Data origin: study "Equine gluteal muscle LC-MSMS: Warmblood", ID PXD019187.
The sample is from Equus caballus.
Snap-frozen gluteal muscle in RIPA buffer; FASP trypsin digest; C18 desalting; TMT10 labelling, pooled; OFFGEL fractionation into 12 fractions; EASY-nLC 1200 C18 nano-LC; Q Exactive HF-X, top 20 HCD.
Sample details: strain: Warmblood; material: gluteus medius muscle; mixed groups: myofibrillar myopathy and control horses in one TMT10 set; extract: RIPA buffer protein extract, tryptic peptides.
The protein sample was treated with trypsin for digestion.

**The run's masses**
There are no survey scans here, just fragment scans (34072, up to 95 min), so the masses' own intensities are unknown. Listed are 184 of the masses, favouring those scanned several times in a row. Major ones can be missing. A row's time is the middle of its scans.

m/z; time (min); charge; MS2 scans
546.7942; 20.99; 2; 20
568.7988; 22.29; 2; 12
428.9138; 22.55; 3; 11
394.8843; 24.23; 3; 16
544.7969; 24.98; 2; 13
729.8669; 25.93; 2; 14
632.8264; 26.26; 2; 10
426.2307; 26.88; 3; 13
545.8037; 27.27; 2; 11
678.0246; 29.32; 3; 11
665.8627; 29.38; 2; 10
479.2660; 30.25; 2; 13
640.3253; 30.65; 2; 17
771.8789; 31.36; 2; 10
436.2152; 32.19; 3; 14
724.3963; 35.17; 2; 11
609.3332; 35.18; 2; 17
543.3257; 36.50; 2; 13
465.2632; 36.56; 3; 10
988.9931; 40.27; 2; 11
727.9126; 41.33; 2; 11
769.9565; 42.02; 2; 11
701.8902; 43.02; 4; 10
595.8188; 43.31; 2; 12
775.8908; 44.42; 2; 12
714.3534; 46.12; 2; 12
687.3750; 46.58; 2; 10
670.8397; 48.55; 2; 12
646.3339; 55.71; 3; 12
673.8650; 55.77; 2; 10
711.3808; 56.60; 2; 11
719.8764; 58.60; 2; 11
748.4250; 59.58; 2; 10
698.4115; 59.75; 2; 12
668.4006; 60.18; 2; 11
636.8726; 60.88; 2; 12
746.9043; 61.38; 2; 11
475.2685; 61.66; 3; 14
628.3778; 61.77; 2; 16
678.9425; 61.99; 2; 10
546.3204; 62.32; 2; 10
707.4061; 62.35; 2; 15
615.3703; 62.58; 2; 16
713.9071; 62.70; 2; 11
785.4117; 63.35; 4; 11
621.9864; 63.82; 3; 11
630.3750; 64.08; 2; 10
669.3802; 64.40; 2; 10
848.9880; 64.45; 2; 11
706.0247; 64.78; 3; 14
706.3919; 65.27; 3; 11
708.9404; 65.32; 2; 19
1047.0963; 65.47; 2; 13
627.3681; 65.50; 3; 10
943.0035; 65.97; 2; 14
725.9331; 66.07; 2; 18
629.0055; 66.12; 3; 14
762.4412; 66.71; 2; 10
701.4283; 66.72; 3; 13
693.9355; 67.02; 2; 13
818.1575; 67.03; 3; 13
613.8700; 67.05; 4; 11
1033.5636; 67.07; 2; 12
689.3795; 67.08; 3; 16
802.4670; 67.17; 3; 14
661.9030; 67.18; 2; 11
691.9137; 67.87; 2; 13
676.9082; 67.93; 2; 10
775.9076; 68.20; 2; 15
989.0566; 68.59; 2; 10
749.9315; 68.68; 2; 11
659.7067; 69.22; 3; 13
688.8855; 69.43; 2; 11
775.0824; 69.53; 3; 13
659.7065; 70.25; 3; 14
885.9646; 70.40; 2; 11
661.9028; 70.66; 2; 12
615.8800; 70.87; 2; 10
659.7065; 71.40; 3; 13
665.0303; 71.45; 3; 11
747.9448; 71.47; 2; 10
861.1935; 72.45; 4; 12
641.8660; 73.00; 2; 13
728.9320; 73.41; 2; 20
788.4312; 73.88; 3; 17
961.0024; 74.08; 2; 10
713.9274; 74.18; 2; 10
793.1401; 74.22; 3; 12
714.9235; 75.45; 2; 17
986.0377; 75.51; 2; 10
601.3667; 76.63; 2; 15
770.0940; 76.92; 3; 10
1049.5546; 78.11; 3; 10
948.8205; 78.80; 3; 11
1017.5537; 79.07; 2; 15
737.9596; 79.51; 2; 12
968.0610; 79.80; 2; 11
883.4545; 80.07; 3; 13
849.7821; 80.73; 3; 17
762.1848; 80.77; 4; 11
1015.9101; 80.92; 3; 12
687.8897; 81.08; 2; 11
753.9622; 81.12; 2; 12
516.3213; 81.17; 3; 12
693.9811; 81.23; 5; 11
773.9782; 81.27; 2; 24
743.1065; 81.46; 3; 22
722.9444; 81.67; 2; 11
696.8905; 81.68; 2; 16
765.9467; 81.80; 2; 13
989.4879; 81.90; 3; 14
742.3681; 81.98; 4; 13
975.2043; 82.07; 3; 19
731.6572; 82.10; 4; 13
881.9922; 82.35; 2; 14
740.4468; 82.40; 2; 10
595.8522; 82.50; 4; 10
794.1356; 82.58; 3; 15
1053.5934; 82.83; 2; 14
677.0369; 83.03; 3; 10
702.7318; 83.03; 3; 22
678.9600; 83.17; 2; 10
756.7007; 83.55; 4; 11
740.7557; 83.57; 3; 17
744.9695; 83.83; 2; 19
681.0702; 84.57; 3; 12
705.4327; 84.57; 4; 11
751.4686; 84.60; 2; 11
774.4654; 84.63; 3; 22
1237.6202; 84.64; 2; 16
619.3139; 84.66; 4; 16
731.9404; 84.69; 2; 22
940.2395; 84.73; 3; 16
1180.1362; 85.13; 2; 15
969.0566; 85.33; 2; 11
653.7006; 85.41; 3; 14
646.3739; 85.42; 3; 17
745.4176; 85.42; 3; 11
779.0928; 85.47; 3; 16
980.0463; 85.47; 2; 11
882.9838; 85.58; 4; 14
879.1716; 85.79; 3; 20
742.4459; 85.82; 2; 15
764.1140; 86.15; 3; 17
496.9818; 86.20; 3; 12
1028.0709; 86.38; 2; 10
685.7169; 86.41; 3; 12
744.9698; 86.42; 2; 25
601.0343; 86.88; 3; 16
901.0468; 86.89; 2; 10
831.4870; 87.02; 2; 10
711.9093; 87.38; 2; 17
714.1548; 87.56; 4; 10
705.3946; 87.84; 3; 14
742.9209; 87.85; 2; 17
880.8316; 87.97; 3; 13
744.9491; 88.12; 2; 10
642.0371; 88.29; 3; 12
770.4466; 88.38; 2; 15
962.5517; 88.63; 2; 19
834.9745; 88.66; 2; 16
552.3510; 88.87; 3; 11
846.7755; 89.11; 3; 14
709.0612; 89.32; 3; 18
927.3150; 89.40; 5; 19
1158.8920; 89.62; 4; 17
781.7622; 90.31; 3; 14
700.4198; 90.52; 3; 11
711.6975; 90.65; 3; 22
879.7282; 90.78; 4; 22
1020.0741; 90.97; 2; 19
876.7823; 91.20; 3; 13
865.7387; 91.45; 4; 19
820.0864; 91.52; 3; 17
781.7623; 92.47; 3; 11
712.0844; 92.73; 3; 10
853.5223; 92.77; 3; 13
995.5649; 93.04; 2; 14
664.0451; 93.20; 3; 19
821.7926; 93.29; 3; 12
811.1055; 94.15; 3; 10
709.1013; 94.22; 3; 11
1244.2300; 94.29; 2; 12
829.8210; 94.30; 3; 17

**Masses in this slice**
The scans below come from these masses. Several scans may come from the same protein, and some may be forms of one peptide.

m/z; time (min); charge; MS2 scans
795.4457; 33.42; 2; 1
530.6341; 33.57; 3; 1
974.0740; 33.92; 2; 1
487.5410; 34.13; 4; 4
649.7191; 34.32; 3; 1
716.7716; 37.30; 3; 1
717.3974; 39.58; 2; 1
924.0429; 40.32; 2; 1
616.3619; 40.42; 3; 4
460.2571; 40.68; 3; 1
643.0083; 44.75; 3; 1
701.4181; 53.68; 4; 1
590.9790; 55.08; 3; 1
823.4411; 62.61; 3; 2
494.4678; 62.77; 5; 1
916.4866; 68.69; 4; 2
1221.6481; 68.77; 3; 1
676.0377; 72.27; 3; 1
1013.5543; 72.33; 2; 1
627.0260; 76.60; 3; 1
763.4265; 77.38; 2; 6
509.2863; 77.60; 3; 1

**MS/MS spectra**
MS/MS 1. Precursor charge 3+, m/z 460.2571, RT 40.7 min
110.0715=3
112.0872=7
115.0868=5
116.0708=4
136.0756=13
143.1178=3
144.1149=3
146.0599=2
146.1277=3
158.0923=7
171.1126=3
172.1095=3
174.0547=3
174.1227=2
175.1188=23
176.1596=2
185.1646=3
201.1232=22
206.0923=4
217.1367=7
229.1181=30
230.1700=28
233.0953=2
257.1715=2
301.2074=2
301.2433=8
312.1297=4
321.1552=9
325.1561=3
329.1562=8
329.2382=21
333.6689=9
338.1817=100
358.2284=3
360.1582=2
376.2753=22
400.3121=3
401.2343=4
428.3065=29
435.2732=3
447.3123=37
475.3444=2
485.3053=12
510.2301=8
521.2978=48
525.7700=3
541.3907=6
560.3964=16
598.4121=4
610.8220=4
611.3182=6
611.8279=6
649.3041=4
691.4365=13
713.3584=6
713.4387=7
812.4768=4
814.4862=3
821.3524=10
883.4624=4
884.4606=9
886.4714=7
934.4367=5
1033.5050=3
Leading candidate: [+229.1629]-VVLGDRGDYR [high]
Source protein: Myosin-binding protein C, fast-type (MYBPC2, A0A9L0SFH1)
Ion assignments: 112.0872 (immonium R-17) | 136.0756 (immonium Y) | 143.1178 (LG-28 internal) | 158.0923 (y1-17) | 171.1126 (LG internal) | 175.1188 (y1) | 230.1700 (cleaved tag) | 301.2433 (a1) | 321.1552 (y2-17) | 325.1561 (y5-17^2) | 329.1562 (GDR internal) | 329.2382 (b1) | 333.6689 (y5^2) | 338.1817 (y2) | 400.3121 (a2) | 428.3065 (b2) | 435.2732 (b6^2) | 510.2301 (y4) | 521.2978 (b8^2) | 525.7700 (y9^2) | 541.3907 (b3) | 598.4121 (b4) | 649.3041 (y5-17) | 713.4387 (b5) | 821.3524 (y7-17) | 934.4367 (y8-17) | 1033.5050 (y9-17)

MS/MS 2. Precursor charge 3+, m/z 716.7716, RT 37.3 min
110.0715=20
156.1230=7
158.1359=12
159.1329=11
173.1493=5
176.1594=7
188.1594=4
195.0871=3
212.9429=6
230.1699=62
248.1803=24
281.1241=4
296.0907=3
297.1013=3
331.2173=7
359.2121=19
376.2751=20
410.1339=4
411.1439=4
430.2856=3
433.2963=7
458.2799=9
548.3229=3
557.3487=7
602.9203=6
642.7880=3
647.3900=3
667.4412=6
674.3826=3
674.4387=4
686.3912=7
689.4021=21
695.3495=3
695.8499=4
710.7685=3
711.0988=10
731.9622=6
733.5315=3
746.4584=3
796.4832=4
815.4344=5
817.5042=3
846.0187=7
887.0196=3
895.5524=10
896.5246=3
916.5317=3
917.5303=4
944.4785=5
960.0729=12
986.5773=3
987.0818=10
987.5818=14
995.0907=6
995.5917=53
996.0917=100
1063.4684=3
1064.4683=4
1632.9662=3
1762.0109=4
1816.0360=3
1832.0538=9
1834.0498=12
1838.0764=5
Leading candidate: [+229.1629]-EVVEEENK[+229.1629]K[+229.1629]K[+229.1629] [high]
Source protein: Myosin-binding protein C, fast-type (MYBPC2, A0A9L0SFH1)
Ion assignments: 230.1699 (cleaved tag) | 331.2173 (a1) | 359.2121 (b1) | 376.2751 (y1) | 430.2856 (a2) | 458.2799 (b2) | 557.3487 (b3) | 602.9203 (y4^2) | 667.4412 (y5^2) | 686.3912 (b4) | 710.7685 (precursor-18^3) | 711.0988 (precursor-17^3) | 731.9622 (y6^2) | 733.5315 (y2) | 796.4832 (y7^2) | 815.4344 (b5) | 846.0187 (y8^2) | 887.0196 (b9^2) | 895.5524 (y9^2) | 944.4785 (b6)

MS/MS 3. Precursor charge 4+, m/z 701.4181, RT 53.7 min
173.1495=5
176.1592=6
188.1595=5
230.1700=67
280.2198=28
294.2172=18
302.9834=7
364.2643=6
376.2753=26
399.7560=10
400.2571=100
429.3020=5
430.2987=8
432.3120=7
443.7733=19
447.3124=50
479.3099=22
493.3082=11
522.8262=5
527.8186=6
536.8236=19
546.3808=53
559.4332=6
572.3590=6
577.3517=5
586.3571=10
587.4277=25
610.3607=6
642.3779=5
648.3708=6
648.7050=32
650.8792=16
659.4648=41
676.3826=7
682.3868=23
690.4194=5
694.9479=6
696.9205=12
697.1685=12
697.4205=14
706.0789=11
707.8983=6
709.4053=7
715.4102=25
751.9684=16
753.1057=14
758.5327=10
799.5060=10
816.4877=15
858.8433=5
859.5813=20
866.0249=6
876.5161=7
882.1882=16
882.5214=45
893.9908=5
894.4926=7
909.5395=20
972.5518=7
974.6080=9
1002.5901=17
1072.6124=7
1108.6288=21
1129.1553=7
Leading candidate: [+229.1629]-K[+229.1629]PDSVSVENGK[+229.1629]DTVIVAK[+229.1629] [high]
Source protein: Myosin-binding protein C, fast-type (MYBPC2, A0A9L0SFH1)
Ion assignments: 230.1700 (cleaved tag) | 294.2172 (b1^2) | 376.2753 (y1) | 400.2571 (b3^2) | 429.3020 (y2-18) | 430.2987 (y6^2) | 443.7733 (b4^2) | 447.3124 (y2) | 493.3082 (b5^2) | 527.8186 (b6-18^2) | 536.8236 (b6^2) | 546.3808 (y3) | 559.4332 (a1) | 577.3517 (b7-18^2) | 586.3571 (b7^2) | 587.4277 (b1) | 610.3607 (b11^3) | 648.7050 (b12^3) | 650.8792 (b8^2) | 659.4648 (y4) | 682.3868 (b13^3) | 694.9479 (y9^2) | 696.9205 (precursor-18^4) | 697.1685 (precursor-17^4) | 697.4205 (precursor-17^4+i) | 707.8983 (b9^2) | 715.4102 (b14^3) | 751.9684 (y10^2) | 753.1057 (b15^3) | 758.5327 (y5) | 799.5060 (b3) | 816.4877 (y11^2) | 859.5813 (y6) | 866.0249 (y12^2) | 909.5395 (y13^2) | 972.5518 (b12^2) | 974.6080 (y7) | 1002.5901 (y15^2) | 1072.6124 (b14^2) | 1108.6288 (y17^2) | 1129.1553 (b15^2)

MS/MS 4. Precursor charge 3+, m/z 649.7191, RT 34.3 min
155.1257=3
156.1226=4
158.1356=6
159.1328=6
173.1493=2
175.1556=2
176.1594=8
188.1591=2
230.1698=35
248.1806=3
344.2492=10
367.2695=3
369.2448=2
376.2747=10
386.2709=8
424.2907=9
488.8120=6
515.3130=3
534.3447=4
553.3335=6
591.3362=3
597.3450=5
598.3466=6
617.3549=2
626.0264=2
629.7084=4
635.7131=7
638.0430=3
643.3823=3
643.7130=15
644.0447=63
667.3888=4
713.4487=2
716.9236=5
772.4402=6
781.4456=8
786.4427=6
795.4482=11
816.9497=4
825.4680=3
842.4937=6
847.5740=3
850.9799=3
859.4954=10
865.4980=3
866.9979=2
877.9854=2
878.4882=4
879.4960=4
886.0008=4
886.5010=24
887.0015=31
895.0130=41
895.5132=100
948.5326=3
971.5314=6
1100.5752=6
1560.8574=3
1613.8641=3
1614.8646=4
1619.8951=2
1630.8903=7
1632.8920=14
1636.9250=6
Leading candidate: [+229.1629]-REVVEEENK[+229.1629]K[+229.1629] [high]
Source protein: Myosin-binding protein C, fast-type (MYBPC2, A0A9L0SFH1)
Ion assignments: 230.1698 (cleaved tag) | 367.2695 (y2^2) | 376.2747 (y1) | 386.2709 (b1) | 424.2907 (y3^2) | 488.8120 (y4^2) | 515.3130 (b2) | 553.3335 (y5^2) | 643.7130 (precursor-18^3) | 644.0447 (precursor-17^3) | 667.3888 (y7^2) | 713.4487 (b4) | 716.9236 (y8^2) | 772.4402 (y9-18^2) | 781.4456 (y9^2) | 786.4427 (b9^2) | 825.4680 (b5-17) | 842.4937 (b5) | 847.5740 (y3) | 971.5314 (b6) | 1100.5752 (b7)

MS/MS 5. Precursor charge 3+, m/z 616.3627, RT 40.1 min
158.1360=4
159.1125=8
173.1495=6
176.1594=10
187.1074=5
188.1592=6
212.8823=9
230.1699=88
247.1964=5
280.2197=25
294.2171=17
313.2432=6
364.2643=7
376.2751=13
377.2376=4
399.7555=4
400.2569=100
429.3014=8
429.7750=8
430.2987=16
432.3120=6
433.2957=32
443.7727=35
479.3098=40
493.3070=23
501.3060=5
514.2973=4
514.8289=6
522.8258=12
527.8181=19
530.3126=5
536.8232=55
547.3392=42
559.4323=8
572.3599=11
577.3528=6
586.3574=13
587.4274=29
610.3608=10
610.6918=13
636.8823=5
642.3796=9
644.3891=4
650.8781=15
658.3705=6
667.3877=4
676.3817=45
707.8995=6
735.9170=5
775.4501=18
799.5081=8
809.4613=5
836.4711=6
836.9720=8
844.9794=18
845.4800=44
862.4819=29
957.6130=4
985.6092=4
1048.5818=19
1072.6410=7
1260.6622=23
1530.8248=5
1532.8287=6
Compared with scan 3, this peptide measures about 955.58 Da lighter. The peaks in common include scan 3's b3^2, b4^2, b5^2, b6^2, b7^2, b8^2, b9^2 and y1.
Leading candidate: [+229.1629]-K[+229.1629]PDSVSVENGK[+229.1629] [high]
Source protein: Myosin-binding protein C, fast-type (MYBPC2, A0A9L0SFH1)
Ion assignments: 159.1125 (SV-28 internal) | 187.1074 (SV internal) | 230.1699 (cleaved tag) | 294.2171 (b1^2) | 376.2751 (y1) | 400.2569 (b3^2) | 433.2957 (y2) | 443.7727 (b4^2) | 493.3070 (b5^2) | 527.8181 (b6-18^2) | 530.3126 (y3-17) | 536.8232 (b6^2) | 547.3392 (y3) | 559.4323 (a1) | 577.3528 (b7-18^2) | 586.3574 (b7^2) | 587.4274 (b1) | 610.3608 (precursor-18^3) | 610.6918 (precursor-17^3) | 650.8781 (b8^2) | 658.3705 (y4-18) | 676.3817 (y4) | 707.8995 (b9^2) | 775.4501 (y5) | 799.5081 (b3) | 862.4819 (y6) | 957.6130 (a5) | 985.6092 (b5) | 1048.5818 (y8) | 1072.6410 (b6) | 1260.6622 (y10)

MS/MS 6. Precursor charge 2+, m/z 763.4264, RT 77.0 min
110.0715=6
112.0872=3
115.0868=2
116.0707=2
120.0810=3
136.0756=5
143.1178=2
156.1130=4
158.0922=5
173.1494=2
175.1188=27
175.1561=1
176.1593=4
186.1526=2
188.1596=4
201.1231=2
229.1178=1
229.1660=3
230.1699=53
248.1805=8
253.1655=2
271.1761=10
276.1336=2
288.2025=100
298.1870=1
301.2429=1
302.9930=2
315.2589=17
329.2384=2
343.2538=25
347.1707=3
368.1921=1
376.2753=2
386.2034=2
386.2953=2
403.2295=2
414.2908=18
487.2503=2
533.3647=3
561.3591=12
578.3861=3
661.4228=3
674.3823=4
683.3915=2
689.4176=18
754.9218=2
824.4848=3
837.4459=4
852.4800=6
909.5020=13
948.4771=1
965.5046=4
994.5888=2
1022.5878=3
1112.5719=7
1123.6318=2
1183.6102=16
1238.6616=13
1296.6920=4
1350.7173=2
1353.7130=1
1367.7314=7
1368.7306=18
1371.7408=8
Leading candidate: [+229.1629]-IAFQYGITDLR [high]
Source protein: Myosin-binding protein C, fast-type (MYBPC2, A0A9L0SFH1)
Ion assignments: 112.0872 (immonium R-17) | 120.0810 (immonium F) | 136.0756 (immonium Y) | 158.0922 (y1-17) | 175.1188 (y1) | 201.1231 (DL-28 internal) | 229.1178 (DL internal) | 230.1699 (cleaved tag) | 271.1761 (y2-17) | 276.1336 (FQ internal) | 288.2025 (y2) | 315.2589 (a1) | 343.2538 (b1) | 347.1707 (AFQ internal) | 386.2034 (y3-17) | 386.2953 (a2) | 403.2295 (y3) | 414.2908 (b2) | 487.2503 (y4-17) | 533.3647 (a3) | 561.3591 (b3) | 661.4228 (a4) | 674.3823 (y6) | 689.4176 (b4) | 754.9218 (precursor-17^2) | 824.4848 (a5) | 837.4459 (y7) | 852.4800 (b5) | 909.5020 (b6) | 948.4771 (y8-17) | 965.5046 (y8) | 994.5888 (a7) | 1022.5878 (b7) | 1112.5719 (y9) | 1123.6318 (b8) | 1183.6102 (y10) | 1238.6616 (b9)

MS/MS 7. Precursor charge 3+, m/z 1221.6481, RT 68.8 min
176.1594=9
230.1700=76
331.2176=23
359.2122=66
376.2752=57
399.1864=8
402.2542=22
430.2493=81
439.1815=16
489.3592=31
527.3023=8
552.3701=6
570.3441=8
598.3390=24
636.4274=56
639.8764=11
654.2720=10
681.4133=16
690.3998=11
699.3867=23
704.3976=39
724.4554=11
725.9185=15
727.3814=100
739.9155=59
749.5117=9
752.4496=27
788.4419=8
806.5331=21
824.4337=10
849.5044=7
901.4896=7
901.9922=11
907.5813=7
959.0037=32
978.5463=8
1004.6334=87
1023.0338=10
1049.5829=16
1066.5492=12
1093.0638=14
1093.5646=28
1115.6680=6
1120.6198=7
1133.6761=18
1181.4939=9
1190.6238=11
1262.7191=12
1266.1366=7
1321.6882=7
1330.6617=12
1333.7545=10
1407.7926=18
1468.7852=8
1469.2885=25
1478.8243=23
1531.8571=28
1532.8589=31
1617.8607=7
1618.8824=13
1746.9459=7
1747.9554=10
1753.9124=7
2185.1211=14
Leading candidate: [+229.1629]-EAPAEPPK[+229.1629]EAPPEDQSPTAEEPTGIFLK[+229.1629] [high]
Source protein: Myosin-binding protein C, fast-type (MYBPC2, A0A9L0SFH1)
Ion assignments: 230.1700 (cleaved tag) | 331.2176 (a1) | 359.2122 (b1) | 376.2752 (y1) | 399.1864 (PTAE internal) | 402.2542 (a2) | 430.2493 (b2) | 439.1815 (PPED internal) | 489.3592 (y2) | 527.3023 (b3) | 552.3701 (PPK[+229.1629] internal) | 570.3441 (a4) | 598.3390 (b4) | 636.4274 (y3) | 639.8764 (b8^2) | 654.2720 (PPEDQS internal) | 681.4133 (EPPK[+229.1629] internal) | 699.3867 (a5) | 704.3976 (b9^2) | 727.3814 (b5) | 739.9155 (b10^2) | 749.5117 (y4) | 752.4496 (PPK[+229.1629]EA internal) | 788.4419 (b11^2) | 806.5331 (y5) | 824.4337 (b6) | 849.5044 (PAEPPK[+229.1629] internal) | 901.4896 (b13^2) | 901.9922 (b13^2+i) | 907.5813 (y6) | 959.0037 (b14^2) | 1004.6334 (y7) | 1023.0338 (b15^2) | 1066.5492 (b16^2) | 1093.0638 (y18^2) | 1093.5646 (y18^2+i) | 1115.6680 (y8-18) | 1133.6761 (y8) | 1262.7191 (y9) | 1333.7545 (y10) | 1407.7926 (b9) | 1468.7852 (y23^2) | 1469.2885 (y23^2+i) | 1478.8243 (b10) | 1531.8571 (y12) | 1532.8589 (y12+i) | 1618.8824 (y13) | 1746.9459 (y14) | 1747.9554 (y14+i) | 2185.1211 (y18)

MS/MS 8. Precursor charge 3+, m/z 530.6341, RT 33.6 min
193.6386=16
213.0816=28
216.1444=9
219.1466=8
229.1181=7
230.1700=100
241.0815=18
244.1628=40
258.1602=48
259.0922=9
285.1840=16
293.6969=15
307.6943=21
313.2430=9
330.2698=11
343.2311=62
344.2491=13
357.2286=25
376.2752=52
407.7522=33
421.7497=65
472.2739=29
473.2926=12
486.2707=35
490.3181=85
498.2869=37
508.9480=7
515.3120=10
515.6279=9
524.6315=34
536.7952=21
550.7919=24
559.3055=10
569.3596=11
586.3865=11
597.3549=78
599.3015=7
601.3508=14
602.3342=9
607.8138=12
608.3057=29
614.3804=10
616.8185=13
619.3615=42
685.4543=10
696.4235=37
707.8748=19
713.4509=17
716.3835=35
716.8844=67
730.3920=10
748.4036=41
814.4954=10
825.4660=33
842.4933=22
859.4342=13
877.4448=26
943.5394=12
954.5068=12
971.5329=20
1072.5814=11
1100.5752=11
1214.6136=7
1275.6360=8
Compared with scan 4, this peptide measures about 357.26 Da lighter. Shared peaks include scan 4's b2, b4, b5, b6, b7 and y1. Shifted by that mass, divided by the ion's charge: that scan's b9^2 to 607.8138 (b8^2 here), y3 to 490.3181 (y2 here).
Leading candidate: [+229.1629]-REVVEEENK[+229.1629] [high]
Source protein: Myosin-binding protein C, fast-type (MYBPC2, A0A9L0SFH1)
Ion assignments: 193.6386 (b1^2) | 229.1181 (EV internal) | 230.1700 (cleaved tag) | 241.0815 (EE-18 internal) | 258.1602 (b2^2) | 259.0922 (EE internal) | 307.6943 (b3^2) | 357.2286 (b4^2) | 376.2752 (y1) | 421.7497 (b5^2) | 473.2926 (y2-17) | 486.2707 (b6^2) | 490.3181 (y2) | 498.2869 (b2-17) | 515.3120 (b2) | 524.6315 (precursor-18^3) | 550.7919 (b7^2) | 586.3865 (a3) | 597.3549 (b3-17) | 599.3015 (b8-17^2) | 601.3508 (y3-18) | 602.3342 (y3-17) | 607.8138 (b8^2) | 614.3804 (b3) | 619.3615 (y3) | 685.4543 (a4) | 696.4235 (b4-17) | 713.4509 (b4) | 730.3920 (y4-18) | 748.4036 (y4) | 814.4954 (a5) | 825.4660 (b5-17) | 842.4933 (b5) | 859.4342 (y5-18) | 877.4448 (y5) | 943.5394 (a6) | 954.5068 (b6-17) | 971.5329 (b6) | 1072.5814 (a7) | 1100.5752 (b7) | 1214.6136 (b8)

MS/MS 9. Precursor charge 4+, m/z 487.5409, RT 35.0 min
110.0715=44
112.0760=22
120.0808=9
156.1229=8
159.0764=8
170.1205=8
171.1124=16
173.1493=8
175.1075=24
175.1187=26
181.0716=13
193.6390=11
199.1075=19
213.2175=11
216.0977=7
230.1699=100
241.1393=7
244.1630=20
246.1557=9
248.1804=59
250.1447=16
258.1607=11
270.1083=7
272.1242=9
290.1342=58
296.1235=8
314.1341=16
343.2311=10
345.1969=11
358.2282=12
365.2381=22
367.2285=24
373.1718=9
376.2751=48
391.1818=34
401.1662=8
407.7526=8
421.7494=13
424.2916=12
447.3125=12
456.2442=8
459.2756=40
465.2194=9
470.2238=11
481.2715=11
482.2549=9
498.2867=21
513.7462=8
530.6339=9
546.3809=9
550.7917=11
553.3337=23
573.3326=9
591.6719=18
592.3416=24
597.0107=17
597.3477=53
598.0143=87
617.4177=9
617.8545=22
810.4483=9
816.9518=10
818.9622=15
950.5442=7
The same neutral mass as scan 4, at another charge. Shared peaks include scan 4's y1, y3^2 and y5^2.
Leading candidate: [+229.1629]-REVVEEENK[+229.1629]K[+229.1629] [high]
Source protein: Myosin-binding protein C, fast-type (MYBPC2, A0A9L0SFH1)
Ion assignments: 193.6390 (b1^2) | 230.1699 (cleaved tag) | 258.1607 (b2^2) | 376.2751 (y1) | 421.7494 (b5^2) | 424.2916 (y3^2) | 498.2867 (b2-17) | 550.7917 (b7^2) | 553.3337 (y5^2) | 617.8545 (y6^2)

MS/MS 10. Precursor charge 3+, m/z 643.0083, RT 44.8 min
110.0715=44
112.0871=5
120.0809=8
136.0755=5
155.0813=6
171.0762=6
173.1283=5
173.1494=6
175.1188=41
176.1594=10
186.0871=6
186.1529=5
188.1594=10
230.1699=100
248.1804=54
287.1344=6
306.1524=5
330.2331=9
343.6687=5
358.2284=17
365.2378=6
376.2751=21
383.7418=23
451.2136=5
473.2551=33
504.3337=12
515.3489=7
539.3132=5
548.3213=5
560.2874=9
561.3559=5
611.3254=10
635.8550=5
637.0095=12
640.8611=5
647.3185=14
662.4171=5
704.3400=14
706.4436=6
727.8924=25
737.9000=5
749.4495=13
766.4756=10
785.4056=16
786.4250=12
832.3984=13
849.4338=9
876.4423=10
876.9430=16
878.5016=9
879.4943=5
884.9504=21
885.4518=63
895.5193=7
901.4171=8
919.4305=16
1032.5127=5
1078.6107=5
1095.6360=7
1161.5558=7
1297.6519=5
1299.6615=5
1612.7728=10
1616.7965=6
Leading candidate: [+229.1629]-QDSSGQSLESFK[+229.1629]R [high]
Source protein: Myosin-binding protein C, fast-type (MYBPC2, A0A9L0SFH1)
Ion assignments: 112.0871 (immonium R-17) | 120.0809 (immonium F) | 175.1188 (y1) | 186.0871 (GQ internal) | 230.1699 (cleaved tag) | 330.2331 (a1) | 358.2284 (b1) | 383.7418 (y4^2) | 473.2551 (b2) | 515.3489 (y2-17) | 539.3132 (y7-18^2) | 548.3213 (y7^2) | 560.2874 (b3) | 637.0095 (precursor-18^3) | 640.8611 (y9^2) | 647.3185 (b4) | 662.4171 (y3-17) | 704.3400 (b5) | 727.8924 (y11^2) | 749.4495 (y4-17) | 766.4756 (y4) | 785.4056 (y12^2) | 832.3984 (b6) | 895.5193 (y5) | 901.4171 (b7-18) | 919.4305 (b7) | 1032.5127 (b8) | 1078.6107 (y7-17) | 1095.6360 (y7) | 1161.5558 (b9)

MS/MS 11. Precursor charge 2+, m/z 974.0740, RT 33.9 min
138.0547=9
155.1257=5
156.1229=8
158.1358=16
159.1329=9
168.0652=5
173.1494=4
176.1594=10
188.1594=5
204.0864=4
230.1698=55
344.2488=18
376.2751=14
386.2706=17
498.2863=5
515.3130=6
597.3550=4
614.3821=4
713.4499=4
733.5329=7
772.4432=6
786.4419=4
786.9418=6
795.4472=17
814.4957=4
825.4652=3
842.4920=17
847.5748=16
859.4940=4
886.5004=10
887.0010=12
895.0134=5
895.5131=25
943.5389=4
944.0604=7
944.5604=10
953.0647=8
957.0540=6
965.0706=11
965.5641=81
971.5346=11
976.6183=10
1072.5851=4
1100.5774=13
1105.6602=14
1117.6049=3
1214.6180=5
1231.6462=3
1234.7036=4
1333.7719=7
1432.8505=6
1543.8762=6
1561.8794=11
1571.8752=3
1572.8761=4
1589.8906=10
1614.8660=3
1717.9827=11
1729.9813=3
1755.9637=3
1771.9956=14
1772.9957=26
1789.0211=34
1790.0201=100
Same neutral mass as scan 4, at another charge and at about the same time. Shared peaks include that scan's b2, b4, b5, b6, b7, b9^2, y1 and y3.
Leading candidate: [+229.1629]-REVVEEENK[+229.1629]K[+229.1629] [high]
Source protein: Myosin-binding protein C, fast-type (MYBPC2, A0A9L0SFH1)
Ion assignments: 230.1698 (cleaved tag) | 376.2751 (y1) | 386.2706 (b1) | 498.2863 (b2-17) | 515.3130 (b2) | 597.3550 (b3-17) | 614.3821 (b3) | 713.4499 (b4) | 733.5329 (y2) | 772.4432 (y9-18^2) | 786.4419 (b9^2) | 786.9418 (b9^2+i) | 814.4957 (a5) | 825.4652 (b5-17) | 842.4920 (b5) | 847.5748 (y3) | 943.5389 (a6) | 965.0706 (precursor-18^2) | 965.5641 (precursor-17^2) | 971.5346 (b6) | 976.6183 (y4) | 1072.5851 (a7) | 1100.5774 (b7) | 1105.6602 (y5) | 1214.6180 (b8) | 1234.7036 (y6) | 1333.7719 (y7) | 1432.8505 (y8) | 1543.8762 (y9-18) | 1561.8794 (y9) | 1571.8752 (b9) | 1572.8761 (b9+i)

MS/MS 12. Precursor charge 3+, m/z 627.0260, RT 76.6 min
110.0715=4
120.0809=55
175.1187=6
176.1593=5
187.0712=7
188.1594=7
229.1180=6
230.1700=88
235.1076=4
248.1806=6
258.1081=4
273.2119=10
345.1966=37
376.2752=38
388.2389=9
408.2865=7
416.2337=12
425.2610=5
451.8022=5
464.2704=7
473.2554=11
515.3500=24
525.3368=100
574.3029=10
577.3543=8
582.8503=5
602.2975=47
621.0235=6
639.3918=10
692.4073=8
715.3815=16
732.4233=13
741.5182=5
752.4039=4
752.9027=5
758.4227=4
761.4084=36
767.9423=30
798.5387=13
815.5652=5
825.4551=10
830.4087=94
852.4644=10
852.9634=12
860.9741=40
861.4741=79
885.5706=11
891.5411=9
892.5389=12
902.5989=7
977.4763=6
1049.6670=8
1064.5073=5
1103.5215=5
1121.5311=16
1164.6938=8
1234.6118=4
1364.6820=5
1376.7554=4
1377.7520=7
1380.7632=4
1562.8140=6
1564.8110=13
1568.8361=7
Leading candidate: [+229.1629]-DAGELDFSGLLRK[+229.1629] [high]
Source protein: Myosin-binding protein C, fast-type (MYBPC2, A0A9L0SFH1)
Ion assignments: 120.0809 (immonium F) | 187.0712 (GE internal) | 229.1180 (LD internal) | 230.1700 (cleaved tag) | 235.1076 (FS internal) | 258.1081 (AGE internal) | 345.1966 (b1) | 376.2752 (y1) | 388.2389 (a2) | 408.2865 (y5^2) | 416.2337 (b2) | 451.8022 (y6^2) | 473.2554 (b3) | 515.3500 (y2-17) | 525.3368 (y7^2) | 574.3029 (a4) | 582.8503 (y8^2) | 602.2975 (b4) | 621.0235 (precursor-18^3) | 639.3918 (y9^2) | 715.3815 (b5) | 732.4233 (y11^2) | 741.5182 (y4-17) | 752.4039 (b12^2) | 752.9027 (b12^2+i) | 767.9423 (y12^2) | 798.5387 (y5-17) | 815.5652 (y5) | 830.4087 (b6) | 885.5706 (y6-17) | 902.5989 (y6) | 977.4763 (b7) | 1049.6670 (y7) | 1064.5073 (b8) | 1103.5215 (b9-18) | 1121.5311 (b9) | 1164.6938 (y8) | 1234.6118 (b10)

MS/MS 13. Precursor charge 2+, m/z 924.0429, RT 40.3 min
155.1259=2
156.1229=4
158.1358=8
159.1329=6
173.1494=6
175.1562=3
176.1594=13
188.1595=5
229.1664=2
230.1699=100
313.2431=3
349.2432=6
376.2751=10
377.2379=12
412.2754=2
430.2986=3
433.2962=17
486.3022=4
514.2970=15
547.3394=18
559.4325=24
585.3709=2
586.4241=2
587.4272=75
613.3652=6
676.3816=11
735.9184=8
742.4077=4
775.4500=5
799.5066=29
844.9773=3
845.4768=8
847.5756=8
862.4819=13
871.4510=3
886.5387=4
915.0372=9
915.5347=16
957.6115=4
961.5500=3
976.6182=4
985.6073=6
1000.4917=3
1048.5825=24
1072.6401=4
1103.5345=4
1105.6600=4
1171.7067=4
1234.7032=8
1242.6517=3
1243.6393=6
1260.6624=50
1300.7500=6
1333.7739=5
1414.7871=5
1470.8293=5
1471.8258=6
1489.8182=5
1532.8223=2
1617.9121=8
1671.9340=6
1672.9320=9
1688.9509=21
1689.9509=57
Same neutral mass as scan 5, at another charge and at about the same time. Shared peaks include scan 5's y1, y2, y3, y4, y5, y6, y8 and y10.
Leading candidate: [+229.1629]-K[+229.1629]PDSVSVENGK[+229.1629] [high]
Source protein: Myosin-binding protein C, fast-type (MYBPC2, A0A9L0SFH1)
Ion assignments: 230.1699 (cleaved tag) | 376.2751 (y1) | 433.2962 (y2) | 547.3394 (y3) | 559.4325 (a1) | 587.4272 (b1) | 676.3816 (y4) | 775.4500 (y5) | 799.5066 (b3) | 862.4819 (y6) | 886.5387 (b4) | 915.0372 (precursor-18^2) | 915.5347 (precursor-17^2) | 957.6115 (a5) | 961.5500 (y7) | 985.6073 (b5) | 1048.5825 (y8) | 1072.6401 (b6) | 1171.7067 (b7) | 1242.6517 (y10-18) | 1243.6393 (y10-17) | 1260.6624 (y10) | 1300.7500 (b8) | 1414.7871 (b9) | 1471.8258 (b10)
Probable co-eluting peptide: [+229.1629]-FHVEEEGK[+229.1629]GK[+229.1629] (2+), giving 514.2970 (b2) | 613.3652 (b3) | 742.4077 (b4) | 847.5756 (y4) | 871.4510 (b5) | 976.6182 (y5) | 1000.4917 (b6) | 1105.6600 (y6) | 1234.7032 (y7) | 1333.7739 (y8) | 1470.8293 (y9)

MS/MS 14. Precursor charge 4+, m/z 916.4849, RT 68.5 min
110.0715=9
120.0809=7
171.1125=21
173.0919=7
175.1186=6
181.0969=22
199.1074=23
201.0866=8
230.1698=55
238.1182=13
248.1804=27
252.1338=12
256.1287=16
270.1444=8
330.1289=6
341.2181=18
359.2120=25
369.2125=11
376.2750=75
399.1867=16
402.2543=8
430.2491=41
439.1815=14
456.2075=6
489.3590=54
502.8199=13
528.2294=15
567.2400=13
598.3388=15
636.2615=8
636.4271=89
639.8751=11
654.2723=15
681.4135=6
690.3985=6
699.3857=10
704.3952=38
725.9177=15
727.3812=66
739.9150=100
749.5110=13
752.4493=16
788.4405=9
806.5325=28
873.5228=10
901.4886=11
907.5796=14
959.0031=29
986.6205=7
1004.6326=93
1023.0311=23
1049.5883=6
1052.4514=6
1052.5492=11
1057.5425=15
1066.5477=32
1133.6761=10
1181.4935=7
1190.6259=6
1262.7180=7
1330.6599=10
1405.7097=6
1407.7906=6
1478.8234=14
Same neutral mass as scan 7, in a different charge state and at about the same time. Shared peaks include that scan's y2, y3, y4, y5, y6, y7, y8 and y9.
Leading candidate: [+229.1629]-EAPAEPPK[+229.1629]EAPPEDQSPTAEEPTGIFLK[+229.1629] [high]
Source protein: Myosin-binding protein C, fast-type (MYBPC2, A0A9L0SFH1)
Ion assignments: 120.0809 (immonium F) | 171.1125 (GI internal) | 173.0919 (TA internal) | 181.0969 (PT-18 internal) | 199.1074 (PT internal) | 201.0866 (AE internal) | 230.1698 (cleaved tag) | 238.1182 (PTG-18 internal) | 252.1338 (PTA-18 internal) | 256.1287 (PTG internal) | 270.1444 (PTA internal) | 330.1289 (AEE internal) | 359.2120 (b1) | 369.2125 (PTGI internal) | 376.2750 (y1) | 399.1867 (PTAE internal) | 402.2543 (a2) | 430.2491 (b2) | 439.1815 (PPED internal) | 489.3590 (y2) | 502.8199 (y7^2) | 528.2294 (PTAEE internal) | 567.2400 (PPEDQ internal) | 598.3388 (b4) | 636.4271 (y3) | 639.8751 (b8^2) | 654.2723 (PPEDQS internal) | 681.4135 (EPPK[+229.1629] internal) | 699.3857 (a5) | 704.3952 (b9^2) | 727.3812 (b5) | 739.9150 (b10^2) | 749.5110 (y4) | 752.4493 (PPK[+229.1629]EA internal) | 788.4405 (b11^2) | 806.5325 (y5) | 901.4886 (b13^2) | 907.5796 (y6) | 959.0031 (b14^2) | 986.6205 (y7-18) | 1004.6326 (y7) | 1023.0311 (b15^2) | 1057.5425 (b16-18^2) | 1066.5477 (b16^2) | 1133.6761 (y8) | 1262.7180 (y9) | 1407.7906 (b9) | 1478.8234 (b10)

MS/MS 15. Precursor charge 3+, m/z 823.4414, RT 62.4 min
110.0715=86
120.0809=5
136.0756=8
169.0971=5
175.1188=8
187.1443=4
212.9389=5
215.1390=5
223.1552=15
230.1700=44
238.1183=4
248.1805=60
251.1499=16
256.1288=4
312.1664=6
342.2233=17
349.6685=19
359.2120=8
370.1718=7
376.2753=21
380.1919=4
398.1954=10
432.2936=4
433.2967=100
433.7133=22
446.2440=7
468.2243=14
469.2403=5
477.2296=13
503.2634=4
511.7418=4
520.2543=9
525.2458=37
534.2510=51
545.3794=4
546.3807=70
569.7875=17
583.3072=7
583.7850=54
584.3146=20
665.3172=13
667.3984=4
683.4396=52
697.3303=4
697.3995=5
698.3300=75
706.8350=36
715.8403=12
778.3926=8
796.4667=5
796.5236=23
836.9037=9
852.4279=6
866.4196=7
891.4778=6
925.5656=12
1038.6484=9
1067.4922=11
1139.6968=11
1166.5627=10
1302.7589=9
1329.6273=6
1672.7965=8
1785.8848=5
Leading candidate: [+229.1629]-ESHDPASNVYTLELHIGK[+229.1629] [high]
Source protein: Myosin-binding protein C, fast-type (MYBPC2, A0A9L0SFH1)
Ion assignments: 110.0715 (immonium H) | 136.0756 (immonium Y) | 169.0971 (PA internal) | 187.1443 (TL-28 internal) | 215.1390 (TL internal) | 223.1552 (LH-28 internal) | 230.1700 (cleaved tag) | 238.1183 (PAS-18 internal) | 251.1499 (LH internal) | 256.1288 (PAS internal) | 342.2233 (y4^2) | 349.6685 (b4^2) | 359.2120 (b1) | 370.1718 (PASN internal) | 376.2753 (y1) | 380.1919 (ELH internal) | 398.1954 (b5^2) | 433.2967 (y2) | 433.7133 (b6^2) | 446.2440 (b2) | 468.2243 (b7-18^2) | 469.2403 (PASNV internal) | 477.2296 (b7^2) | 525.2458 (b8-18^2) | 534.2510 (b8^2) | 546.3807 (y3) | 583.3072 (b3) | 583.7850 (b9^2) | 665.3172 (b10^2) | 683.4396 (y4) | 698.3300 (b4) | 706.8350 (b11-18^2) | 715.8403 (b11^2) | 796.5236 (y5) | 836.9037 (b13^2) | 866.4196 (b6) | 925.5656 (y6) | 1038.6484 (y7) | 1067.4922 (b8) | 1139.6968 (y8) | 1166.5627 (b9) | 1302.7589 (y9) | 1329.6273 (b10) | 1672.7965 (b13) | 1785.8848 (b14)

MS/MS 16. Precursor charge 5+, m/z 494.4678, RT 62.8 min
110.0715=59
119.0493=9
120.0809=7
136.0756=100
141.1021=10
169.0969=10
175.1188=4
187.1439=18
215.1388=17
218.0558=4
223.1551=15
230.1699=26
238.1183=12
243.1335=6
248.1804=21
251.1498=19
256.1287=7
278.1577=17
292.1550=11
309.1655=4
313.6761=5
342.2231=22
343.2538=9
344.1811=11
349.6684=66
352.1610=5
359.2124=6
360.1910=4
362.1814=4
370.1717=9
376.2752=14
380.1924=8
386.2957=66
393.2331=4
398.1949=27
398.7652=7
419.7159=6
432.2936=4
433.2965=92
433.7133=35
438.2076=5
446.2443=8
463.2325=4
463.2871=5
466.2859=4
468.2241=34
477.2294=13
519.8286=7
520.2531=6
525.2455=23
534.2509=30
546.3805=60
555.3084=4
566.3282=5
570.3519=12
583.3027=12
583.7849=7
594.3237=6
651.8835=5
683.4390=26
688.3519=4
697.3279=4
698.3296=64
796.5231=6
Same neutral mass as scan 15, at another charge and at about the same time. Shared peaks include scan 15's b8^2, b9^2, y1, y2, y3, y4, y4^2 and y5.
Leading candidate: [+229.1629]-ESHDPASNVYTLELHIGK[+229.1629] [high]
Source protein: Myosin-binding protein C, fast-type (MYBPC2, A0A9L0SFH1)
Ion assignments: 110.0715 (immonium H) | 136.0756 (immonium Y) | 141.1021 (PA-28 internal) | 169.0969 (PA internal) | 187.1439 (TL-28 internal) | 215.1388 (TL internal) | 223.1551 (LH-28 internal) | 230.1699 (cleaved tag) | 238.1183 (PAS-18 internal) | 243.1335 (LE internal) | 251.1498 (LH internal) | 256.1287 (PAS internal) | 292.1550 (b3^2) | 342.2231 (y4^2) | 344.1811 (TLE internal) | 349.6684 (b4^2) | 359.2124 (b1) | 362.1814 (ELH-18 internal) | 370.1717 (PASN internal) | 376.2752 (y1) | 380.1924 (ELH internal) | 398.1949 (b5^2) | 398.7652 (y5^2) | 433.2965 (y2) | 433.7133 (b6^2) | 446.2443 (b2) | 463.2871 (y6^2) | 468.2241 (b7-18^2) | 477.2294 (b7^2) | 519.8286 (y7^2) | 525.2455 (b8-18^2) | 534.2509 (b8^2) | 546.3805 (y3) | 555.3084 (a3) | 570.3519 (y8^2) | 583.3027 (b3) | 583.7849 (b9^2) | 651.8835 (y9^2) | 683.4390 (y4) | 698.3296 (b4) | 796.5231 (y5)

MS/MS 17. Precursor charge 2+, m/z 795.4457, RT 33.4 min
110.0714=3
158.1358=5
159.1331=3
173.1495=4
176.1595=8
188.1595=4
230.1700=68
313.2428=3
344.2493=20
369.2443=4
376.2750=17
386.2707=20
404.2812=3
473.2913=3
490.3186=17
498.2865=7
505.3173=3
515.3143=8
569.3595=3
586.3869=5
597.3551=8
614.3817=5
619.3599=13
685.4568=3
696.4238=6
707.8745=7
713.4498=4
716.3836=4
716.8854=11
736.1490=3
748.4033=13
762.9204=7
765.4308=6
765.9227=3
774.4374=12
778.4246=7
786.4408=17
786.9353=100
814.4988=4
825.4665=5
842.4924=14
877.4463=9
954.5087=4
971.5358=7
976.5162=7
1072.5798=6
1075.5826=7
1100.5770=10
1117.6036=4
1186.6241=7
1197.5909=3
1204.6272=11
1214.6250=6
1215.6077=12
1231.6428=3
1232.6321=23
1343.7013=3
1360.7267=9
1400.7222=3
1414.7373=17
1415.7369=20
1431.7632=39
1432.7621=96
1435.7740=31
Same neutral mass as scan 8, at another charge and at about the same time. Recurring here: scan 8's b6, b7, b8, y1, y2, y3, y4 and y5.
Leading candidate: [+229.1629]-REVVEEENK[+229.1629] [high]
Source protein: Myosin-binding protein C, fast-type (MYBPC2, A0A9L0SFH1)
Ion assignments: 230.1700 (cleaved tag) | 376.2750 (y1) | 386.2707 (b1) | 473.2913 (y2-17) | 490.3186 (y2) | 498.2865 (b2-17) | 515.3143 (b2) | 586.3869 (a3) | 597.3551 (b3-17) | 614.3817 (b3) | 619.3599 (y3) | 685.4568 (a4) | 696.4238 (b4-17) | 713.4498 (b4) | 748.4033 (y4) | 786.4408 (precursor-18^2) | 786.9353 (precursor-17^2) | 814.4988 (a5) | 825.4665 (b5-17) | 842.4924 (b5) | 877.4463 (y5) | 954.5087 (b6-17) | 971.5358 (b6) | 976.5162 (y6) | 1072.5798 (a7) | 1075.5826 (y7) | 1100.5770 (b7) | 1186.6241 (y8-18) | 1197.5909 (b8-17) | 1204.6272 (y8) | 1214.6250 (b8)

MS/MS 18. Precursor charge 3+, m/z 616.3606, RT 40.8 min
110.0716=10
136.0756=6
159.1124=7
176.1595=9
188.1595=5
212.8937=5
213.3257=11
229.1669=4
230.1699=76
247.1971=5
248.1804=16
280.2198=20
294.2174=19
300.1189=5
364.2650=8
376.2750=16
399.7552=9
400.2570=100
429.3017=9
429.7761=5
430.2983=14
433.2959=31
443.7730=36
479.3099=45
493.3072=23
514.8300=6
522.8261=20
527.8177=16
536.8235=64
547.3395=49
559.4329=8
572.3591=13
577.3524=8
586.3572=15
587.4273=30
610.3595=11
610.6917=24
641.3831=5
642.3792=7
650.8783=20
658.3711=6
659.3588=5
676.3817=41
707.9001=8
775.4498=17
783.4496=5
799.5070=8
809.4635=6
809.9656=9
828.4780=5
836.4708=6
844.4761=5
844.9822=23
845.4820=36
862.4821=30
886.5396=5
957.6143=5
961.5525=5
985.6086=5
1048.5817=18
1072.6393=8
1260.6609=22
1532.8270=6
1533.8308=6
The same precursor as scan 5. Recurring here: that scan's y1, y2, y3, y4, y5, y6, y8 and y10.
Leading candidate: [+229.1629]-K[+229.1629]PDSVSVENGK[+229.1629] [high]
Source protein: Myosin-binding protein C, fast-type (MYBPC2, A0A9L0SFH1)
Ion assignments: 230.1699 (cleaved tag) | 294.2174 (b1^2) | 300.1189 (PDS internal) | 376.2750 (y1) | 400.2570 (b3^2) | 433.2959 (y2) | 443.7730 (b4^2) | 493.3072 (b5^2) | 527.8177 (b6-18^2) | 536.8235 (b6^2) | 547.3395 (y3) | 559.4329 (a1) | 577.3524 (b7-18^2) | 586.3572 (b7^2) | 587.4273 (b1) | 610.3595 (precursor-18^3) | 610.6917 (precursor-17^3) | 650.8783 (b8^2) | 658.3711 (y4-18) | 659.3588 (y4-17) | 676.3817 (y4) | 707.9001 (b9^2) | 775.4498 (y5) | 799.5070 (b3) | 844.4761 (y6-18) | 862.4821 (y6) | 886.5396 (b4) | 957.6143 (a5) | 961.5525 (y7) | 985.6086 (b5) | 1048.5817 (y8) | 1072.6393 (b6) | 1260.6609 (y10)

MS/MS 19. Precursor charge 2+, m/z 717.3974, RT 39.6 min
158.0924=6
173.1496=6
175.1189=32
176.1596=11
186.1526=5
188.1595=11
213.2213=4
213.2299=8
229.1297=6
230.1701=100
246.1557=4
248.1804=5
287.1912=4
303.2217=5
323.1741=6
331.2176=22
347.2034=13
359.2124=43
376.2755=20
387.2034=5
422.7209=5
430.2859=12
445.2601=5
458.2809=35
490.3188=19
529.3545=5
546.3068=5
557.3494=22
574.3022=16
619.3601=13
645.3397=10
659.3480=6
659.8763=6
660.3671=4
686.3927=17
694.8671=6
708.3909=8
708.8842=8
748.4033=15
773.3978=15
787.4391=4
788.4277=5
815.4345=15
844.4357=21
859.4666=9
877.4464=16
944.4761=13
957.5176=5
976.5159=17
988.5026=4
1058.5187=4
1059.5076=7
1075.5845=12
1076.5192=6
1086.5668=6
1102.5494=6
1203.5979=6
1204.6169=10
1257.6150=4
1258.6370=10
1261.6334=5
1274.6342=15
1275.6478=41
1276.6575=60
Relative to scan 17, this peptide measures about 156.10 Da lighter. Recurring here: scan 17's y1, y2, y3, y4, y5, y6 and y7. Moved by the same mass: that scan's b2 to 359.2124 (b1 here), b3 to 458.2809 (b2 here), b4 to 557.3494 (b3 here), b5 to 686.3927 (b4 here), b6 to 815.4345 (b5 here).
Leading candidate: [+229.1629]-EVVEEENK[+229.1629] [high]
Source protein: Myosin-binding protein C, fast-type (MYBPC2, A0A9L0SFH1)
Ion assignments: 230.1701 (cleaved tag) | 331.2176 (a1) | 359.2124 (b1) | 376.2755 (y1) | 430.2859 (a2) | 458.2809 (b2) | 490.3188 (y2) | 529.3545 (a3) | 557.3494 (b3) | 619.3601 (y3) | 686.3927 (b4) | 708.3909 (precursor-18^2) | 708.8842 (precursor-17^2) | 748.4033 (y4) | 787.4391 (a5) | 815.4345 (b5) | 877.4464 (y5) | 944.4761 (b6) | 976.5159 (y6) | 1058.5187 (b7) | 1075.5845 (y7)
Probable co-eluting peptide: [+229.1629]-TNEAQAIETAR (2+), giving 175.1189 (y1) | 246.1557 (y2) | 347.2034 (y3) | 445.2601 (b2) | 574.3022 (b3) | 645.3397 (b4) | 660.3671 (y6) | 773.3978 (b5) | 788.4277 (y7) | 844.4357 (b6) | 859.4666 (y8) | 957.5176 (b7) | 988.5026 (y9) | 1086.5668 (b8) | 1102.5494 (y10)

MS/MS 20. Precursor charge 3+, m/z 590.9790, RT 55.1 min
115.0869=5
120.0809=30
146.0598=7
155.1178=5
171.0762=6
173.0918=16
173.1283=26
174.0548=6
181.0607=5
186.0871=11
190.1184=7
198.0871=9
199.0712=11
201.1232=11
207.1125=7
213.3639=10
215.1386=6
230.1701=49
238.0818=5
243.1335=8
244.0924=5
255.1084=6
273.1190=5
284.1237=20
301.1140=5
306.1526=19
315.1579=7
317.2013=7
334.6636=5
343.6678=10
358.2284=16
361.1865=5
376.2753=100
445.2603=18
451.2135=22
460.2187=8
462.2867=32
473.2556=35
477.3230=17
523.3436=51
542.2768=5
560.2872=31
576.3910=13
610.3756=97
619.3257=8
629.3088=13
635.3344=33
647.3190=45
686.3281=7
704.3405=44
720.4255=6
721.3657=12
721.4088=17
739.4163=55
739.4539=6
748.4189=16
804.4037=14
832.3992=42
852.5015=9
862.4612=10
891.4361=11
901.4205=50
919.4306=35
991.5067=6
Compared with scan 10, the neutral mass is about 156.09 Da lighter. The peaks in common include that scan's b1, b2, b3, b4, b5, b6 and b7. Shifted by that mass: scan 10's y4 to 610.3756 (y3 here), y5 to 739.4163 (y4 here).
Leading candidate: [+229.1629]-QDSSGQSLESFK[+229.1629] [high]
Source protein: Myosin-binding protein C, fast-type (MYBPC2, A0A9L0SFH1)
Ion assignments: 120.0809 (immonium F) | 173.1283 (SL-28 internal) | 186.0871 (GQ internal) | 201.1232 (SL internal) | 215.1386 (LE-28 internal) | 230.1701 (cleaved tag) | 243.1335 (LE internal) | 255.1084 (SGQ-18 internal) | 273.1190 (SGQ internal) | 358.2284 (b1) | 376.2753 (y1) | 445.2603 (a2) | 473.2556 (b2) | 523.3436 (y2) | 542.2768 (b3-18) | 560.2872 (b3) | 610.3756 (y3) | 619.3257 (a4) | 629.3088 (b4-18) | 647.3190 (b4) | 686.3281 (b5-18) | 704.3405 (b5) | 721.4088 (y4-18) | 739.4163 (y4) | 804.4037 (a6) | 832.3992 (b6) | 852.5015 (y5) | 891.4361 (a7) | 901.4205 (b7-18) | 919.4306 (b7)

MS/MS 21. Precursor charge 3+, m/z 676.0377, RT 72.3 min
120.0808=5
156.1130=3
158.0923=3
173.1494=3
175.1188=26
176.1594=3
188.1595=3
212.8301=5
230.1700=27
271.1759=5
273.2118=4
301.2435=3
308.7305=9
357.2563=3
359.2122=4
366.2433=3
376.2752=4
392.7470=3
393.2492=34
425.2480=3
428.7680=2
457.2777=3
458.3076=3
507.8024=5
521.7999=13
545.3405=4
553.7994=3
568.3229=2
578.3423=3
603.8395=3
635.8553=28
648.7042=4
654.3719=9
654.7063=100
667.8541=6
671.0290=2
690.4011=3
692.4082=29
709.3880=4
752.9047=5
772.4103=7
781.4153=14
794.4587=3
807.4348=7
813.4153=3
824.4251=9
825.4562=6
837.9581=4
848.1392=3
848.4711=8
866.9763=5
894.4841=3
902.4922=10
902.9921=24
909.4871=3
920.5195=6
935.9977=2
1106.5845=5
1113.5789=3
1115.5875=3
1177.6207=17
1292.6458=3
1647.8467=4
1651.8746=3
Leading candidate: [+229.1629]-M[+15.9949]K[+229.1629]DAGELDFSGLLR [high]
Source protein: Myosin-binding protein C, fast-type (MYBPC2, A0A9L0SFH1)
Ion assignments: 120.0808 (immonium F) | 158.0923 (y1-17) | 175.1188 (y1) | 230.1700 (cleaved tag) | 271.1759 (y2-17) | 425.2480 (b3^2) | 458.3076 (y4) | 545.3405 (y5) | 553.7994 (b6^2) | 654.7063 (precursor-64^3) | 667.8541 (b8^2) | 692.4082 (y6) | 807.4348 (y7) | 813.4153 (b11^2) | 825.4562 (y13^2) | 920.5195 (b4) | 1106.5845 (b6) | 1177.6207 (y11) | 1292.6458 (y12)

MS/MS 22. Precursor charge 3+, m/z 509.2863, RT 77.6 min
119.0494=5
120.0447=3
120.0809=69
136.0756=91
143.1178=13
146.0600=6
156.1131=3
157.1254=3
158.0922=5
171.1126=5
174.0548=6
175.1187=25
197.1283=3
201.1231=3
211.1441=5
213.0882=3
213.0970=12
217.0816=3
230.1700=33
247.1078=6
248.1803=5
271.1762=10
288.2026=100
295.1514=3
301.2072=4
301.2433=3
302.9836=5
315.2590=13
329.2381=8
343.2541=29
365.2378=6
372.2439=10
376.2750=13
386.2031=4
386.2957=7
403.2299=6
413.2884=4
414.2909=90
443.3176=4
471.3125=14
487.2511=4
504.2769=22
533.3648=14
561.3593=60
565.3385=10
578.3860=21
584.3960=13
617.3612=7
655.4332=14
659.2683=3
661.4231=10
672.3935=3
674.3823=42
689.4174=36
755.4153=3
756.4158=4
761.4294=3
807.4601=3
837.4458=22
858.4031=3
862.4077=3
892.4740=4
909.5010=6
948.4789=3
The same neutral mass as scan 6, in a different charge state. Shared peaks include that scan's b3, b4, b6, y1, y2, y3, y6 and y7.
Leading candidate: [+229.1629]-IAFQYGITDLR [high]
Source protein: Myosin-binding protein C, fast-type (MYBPC2, A0A9L0SFH1)
Ion assignments: 120.0809 (immonium F) | 136.0756 (immonium Y) | 143.1178 (GI-28 internal) | 158.0922 (y1-17) | 171.1126 (GI internal) | 175.1187 (y1) | 217.0816 (TD internal) | 230.1700 (cleaved tag) | 271.1762 (y2-17) | 288.2026 (y2) | 315.2590 (a1) | 343.2541 (b1) | 386.2031 (y3-17) | 386.2957 (a2) | 403.2299 (y3) | 414.2909 (b2) | 487.2511 (y4-17) | 504.2769 (y4) | 533.3648 (a3) | 561.3593 (b3) | 617.3612 (y5) | 661.4231 (a4) | 672.3935 (b4-17) | 674.3823 (y6) | 689.4174 (b4) | 837.4458 (y7) | 892.4740 (b6-17) | 909.5010 (b6) | 948.4789 (y8-17)

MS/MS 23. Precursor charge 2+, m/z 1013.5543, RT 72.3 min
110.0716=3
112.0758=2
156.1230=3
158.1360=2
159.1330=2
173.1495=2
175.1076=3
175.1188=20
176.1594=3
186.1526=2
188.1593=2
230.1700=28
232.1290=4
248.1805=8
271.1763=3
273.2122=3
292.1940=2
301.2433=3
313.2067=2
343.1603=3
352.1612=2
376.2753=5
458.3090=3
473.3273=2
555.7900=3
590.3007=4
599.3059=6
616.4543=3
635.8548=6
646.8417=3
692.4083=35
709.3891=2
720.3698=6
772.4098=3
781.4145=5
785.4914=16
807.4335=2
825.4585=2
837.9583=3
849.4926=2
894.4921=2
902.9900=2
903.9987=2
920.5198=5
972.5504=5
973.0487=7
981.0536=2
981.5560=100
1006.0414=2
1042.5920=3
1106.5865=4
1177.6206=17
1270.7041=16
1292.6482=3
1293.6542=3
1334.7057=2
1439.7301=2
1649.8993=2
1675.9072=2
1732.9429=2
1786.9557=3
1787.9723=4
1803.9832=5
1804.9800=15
The same neutral mass as scan 21, in a different charge state and at about the same time. Shared peaks include scan 21's b6, y1, y4, y6, y7, y11, y12 and y13^2.
Leading candidate: [+229.1629]-M[+15.9949]K[+229.1629]DAGELDFSGLLR [high]
Source protein: Myosin-binding protein C, fast-type (MYBPC2, A0A9L0SFH1)
Ion assignments: 175.1188 (y1) | 230.1700 (cleaved tag) | 271.1763 (y2-17) | 458.3090 (y4) | 692.4083 (y6) | 785.4914 (b3-64) | 807.4335 (y7) | 825.4585 (y13^2) | 849.4926 (b3) | 920.5198 (b4) | 981.5560 (precursor-64^2) | 1042.5920 (b6-64) | 1106.5865 (b6) | 1177.6206 (y11) | 1270.7041 (b8-64) | 1292.6482 (y12) | 1293.6542 (y12+i) | 1334.7057 (b8) | 1649.8993 (y13)

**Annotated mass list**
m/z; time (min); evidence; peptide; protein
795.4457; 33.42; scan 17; [+229.1629]-REVVEEENK[+229.1629]; MYBPC2
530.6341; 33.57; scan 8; [+229.1629]-REVVEEENK[+229.1629]; MYBPC2
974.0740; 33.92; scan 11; [+229.1629]-REVVEEENK[+229.1629]K[+229.1629]; MYBPC2
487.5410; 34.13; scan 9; [+229.1629]-REVVEEENK[+229.1629]K[+229.1629]; MYBPC2
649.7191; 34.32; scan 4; [+229.1629]-REVVEEENK[+229.1629]K[+229.1629]; MYBPC2
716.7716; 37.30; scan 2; [+229.1629]-EVVEEENK[+229.1629]K[+229.1629]K[+229.1629]; MYBPC2
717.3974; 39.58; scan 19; [+229.1629]-EVVEEENK[+229.1629]; MYBPC2
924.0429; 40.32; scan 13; [+229.1629]-K[+229.1629]PDSVSVENGK[+229.1629]; MYBPC2
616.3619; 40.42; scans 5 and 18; [+229.1629]-K[+229.1629]PDSVSVENGK[+229.1629]; MYBPC2
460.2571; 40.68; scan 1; [+229.1629]-VVLGDRGDYR; MYBPC2
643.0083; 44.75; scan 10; [+229.1629]-QDSSGQSLESFK[+229.1629]R; MYBPC2
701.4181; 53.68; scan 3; [+229.1629]-K[+229.1629]PDSVSVENGK[+229.1629]DTVIVAK[+229.1629]; MYBPC2
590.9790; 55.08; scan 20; [+229.1629]-QDSSGQSLESFK[+229.1629]; MYBPC2
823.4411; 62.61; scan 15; [+229.1629]-ESHDPASNVYTLELHIGK[+229.1629]; MYBPC2
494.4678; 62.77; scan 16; [+229.1629]-ESHDPASNVYTLELHIGK[+229.1629]; MYBPC2
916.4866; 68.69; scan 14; [+229.1629]-EAPAEPPK[+229.1629]EAPPEDQSPTAEEPTGIFLK[+229.1629]; MYBPC2
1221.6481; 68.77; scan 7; [+229.1629]-EAPAEPPK[+229.1629]EAPPEDQSPTAEEPTGIFLK[+229.1629]; MYBPC2
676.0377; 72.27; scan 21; [+229.1629]-M[+15.9949]K[+229.1629]DAGELDFSGLLR; MYBPC2
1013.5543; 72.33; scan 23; [+229.1629]-M[+15.9949]K[+229.1629]DAGELDFSGLLR; MYBPC2
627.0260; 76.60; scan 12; [+229.1629]-DAGELDFSGLLRK[+229.1629]; MYBPC2
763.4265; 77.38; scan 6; [+229.1629]-IAFQYGITDLR; MYBPC2
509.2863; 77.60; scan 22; [+229.1629]-IAFQYGITDLR; MYBPC2

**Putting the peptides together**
- Scans 1, 2, 3, 4, 5, 6, 7, 8, 9, 10, 11, 12, 13, 14, 15, 16, 17, 18, 19, 20, 21, 22 and 23: 14 peptides of Myosin-binding protein C, fast-type (MYBPC2, A0A9L0SFH1). These scans cover residues 71-116, 150-177, 200-212, 218-243 and 271-281 of its 1183 residues.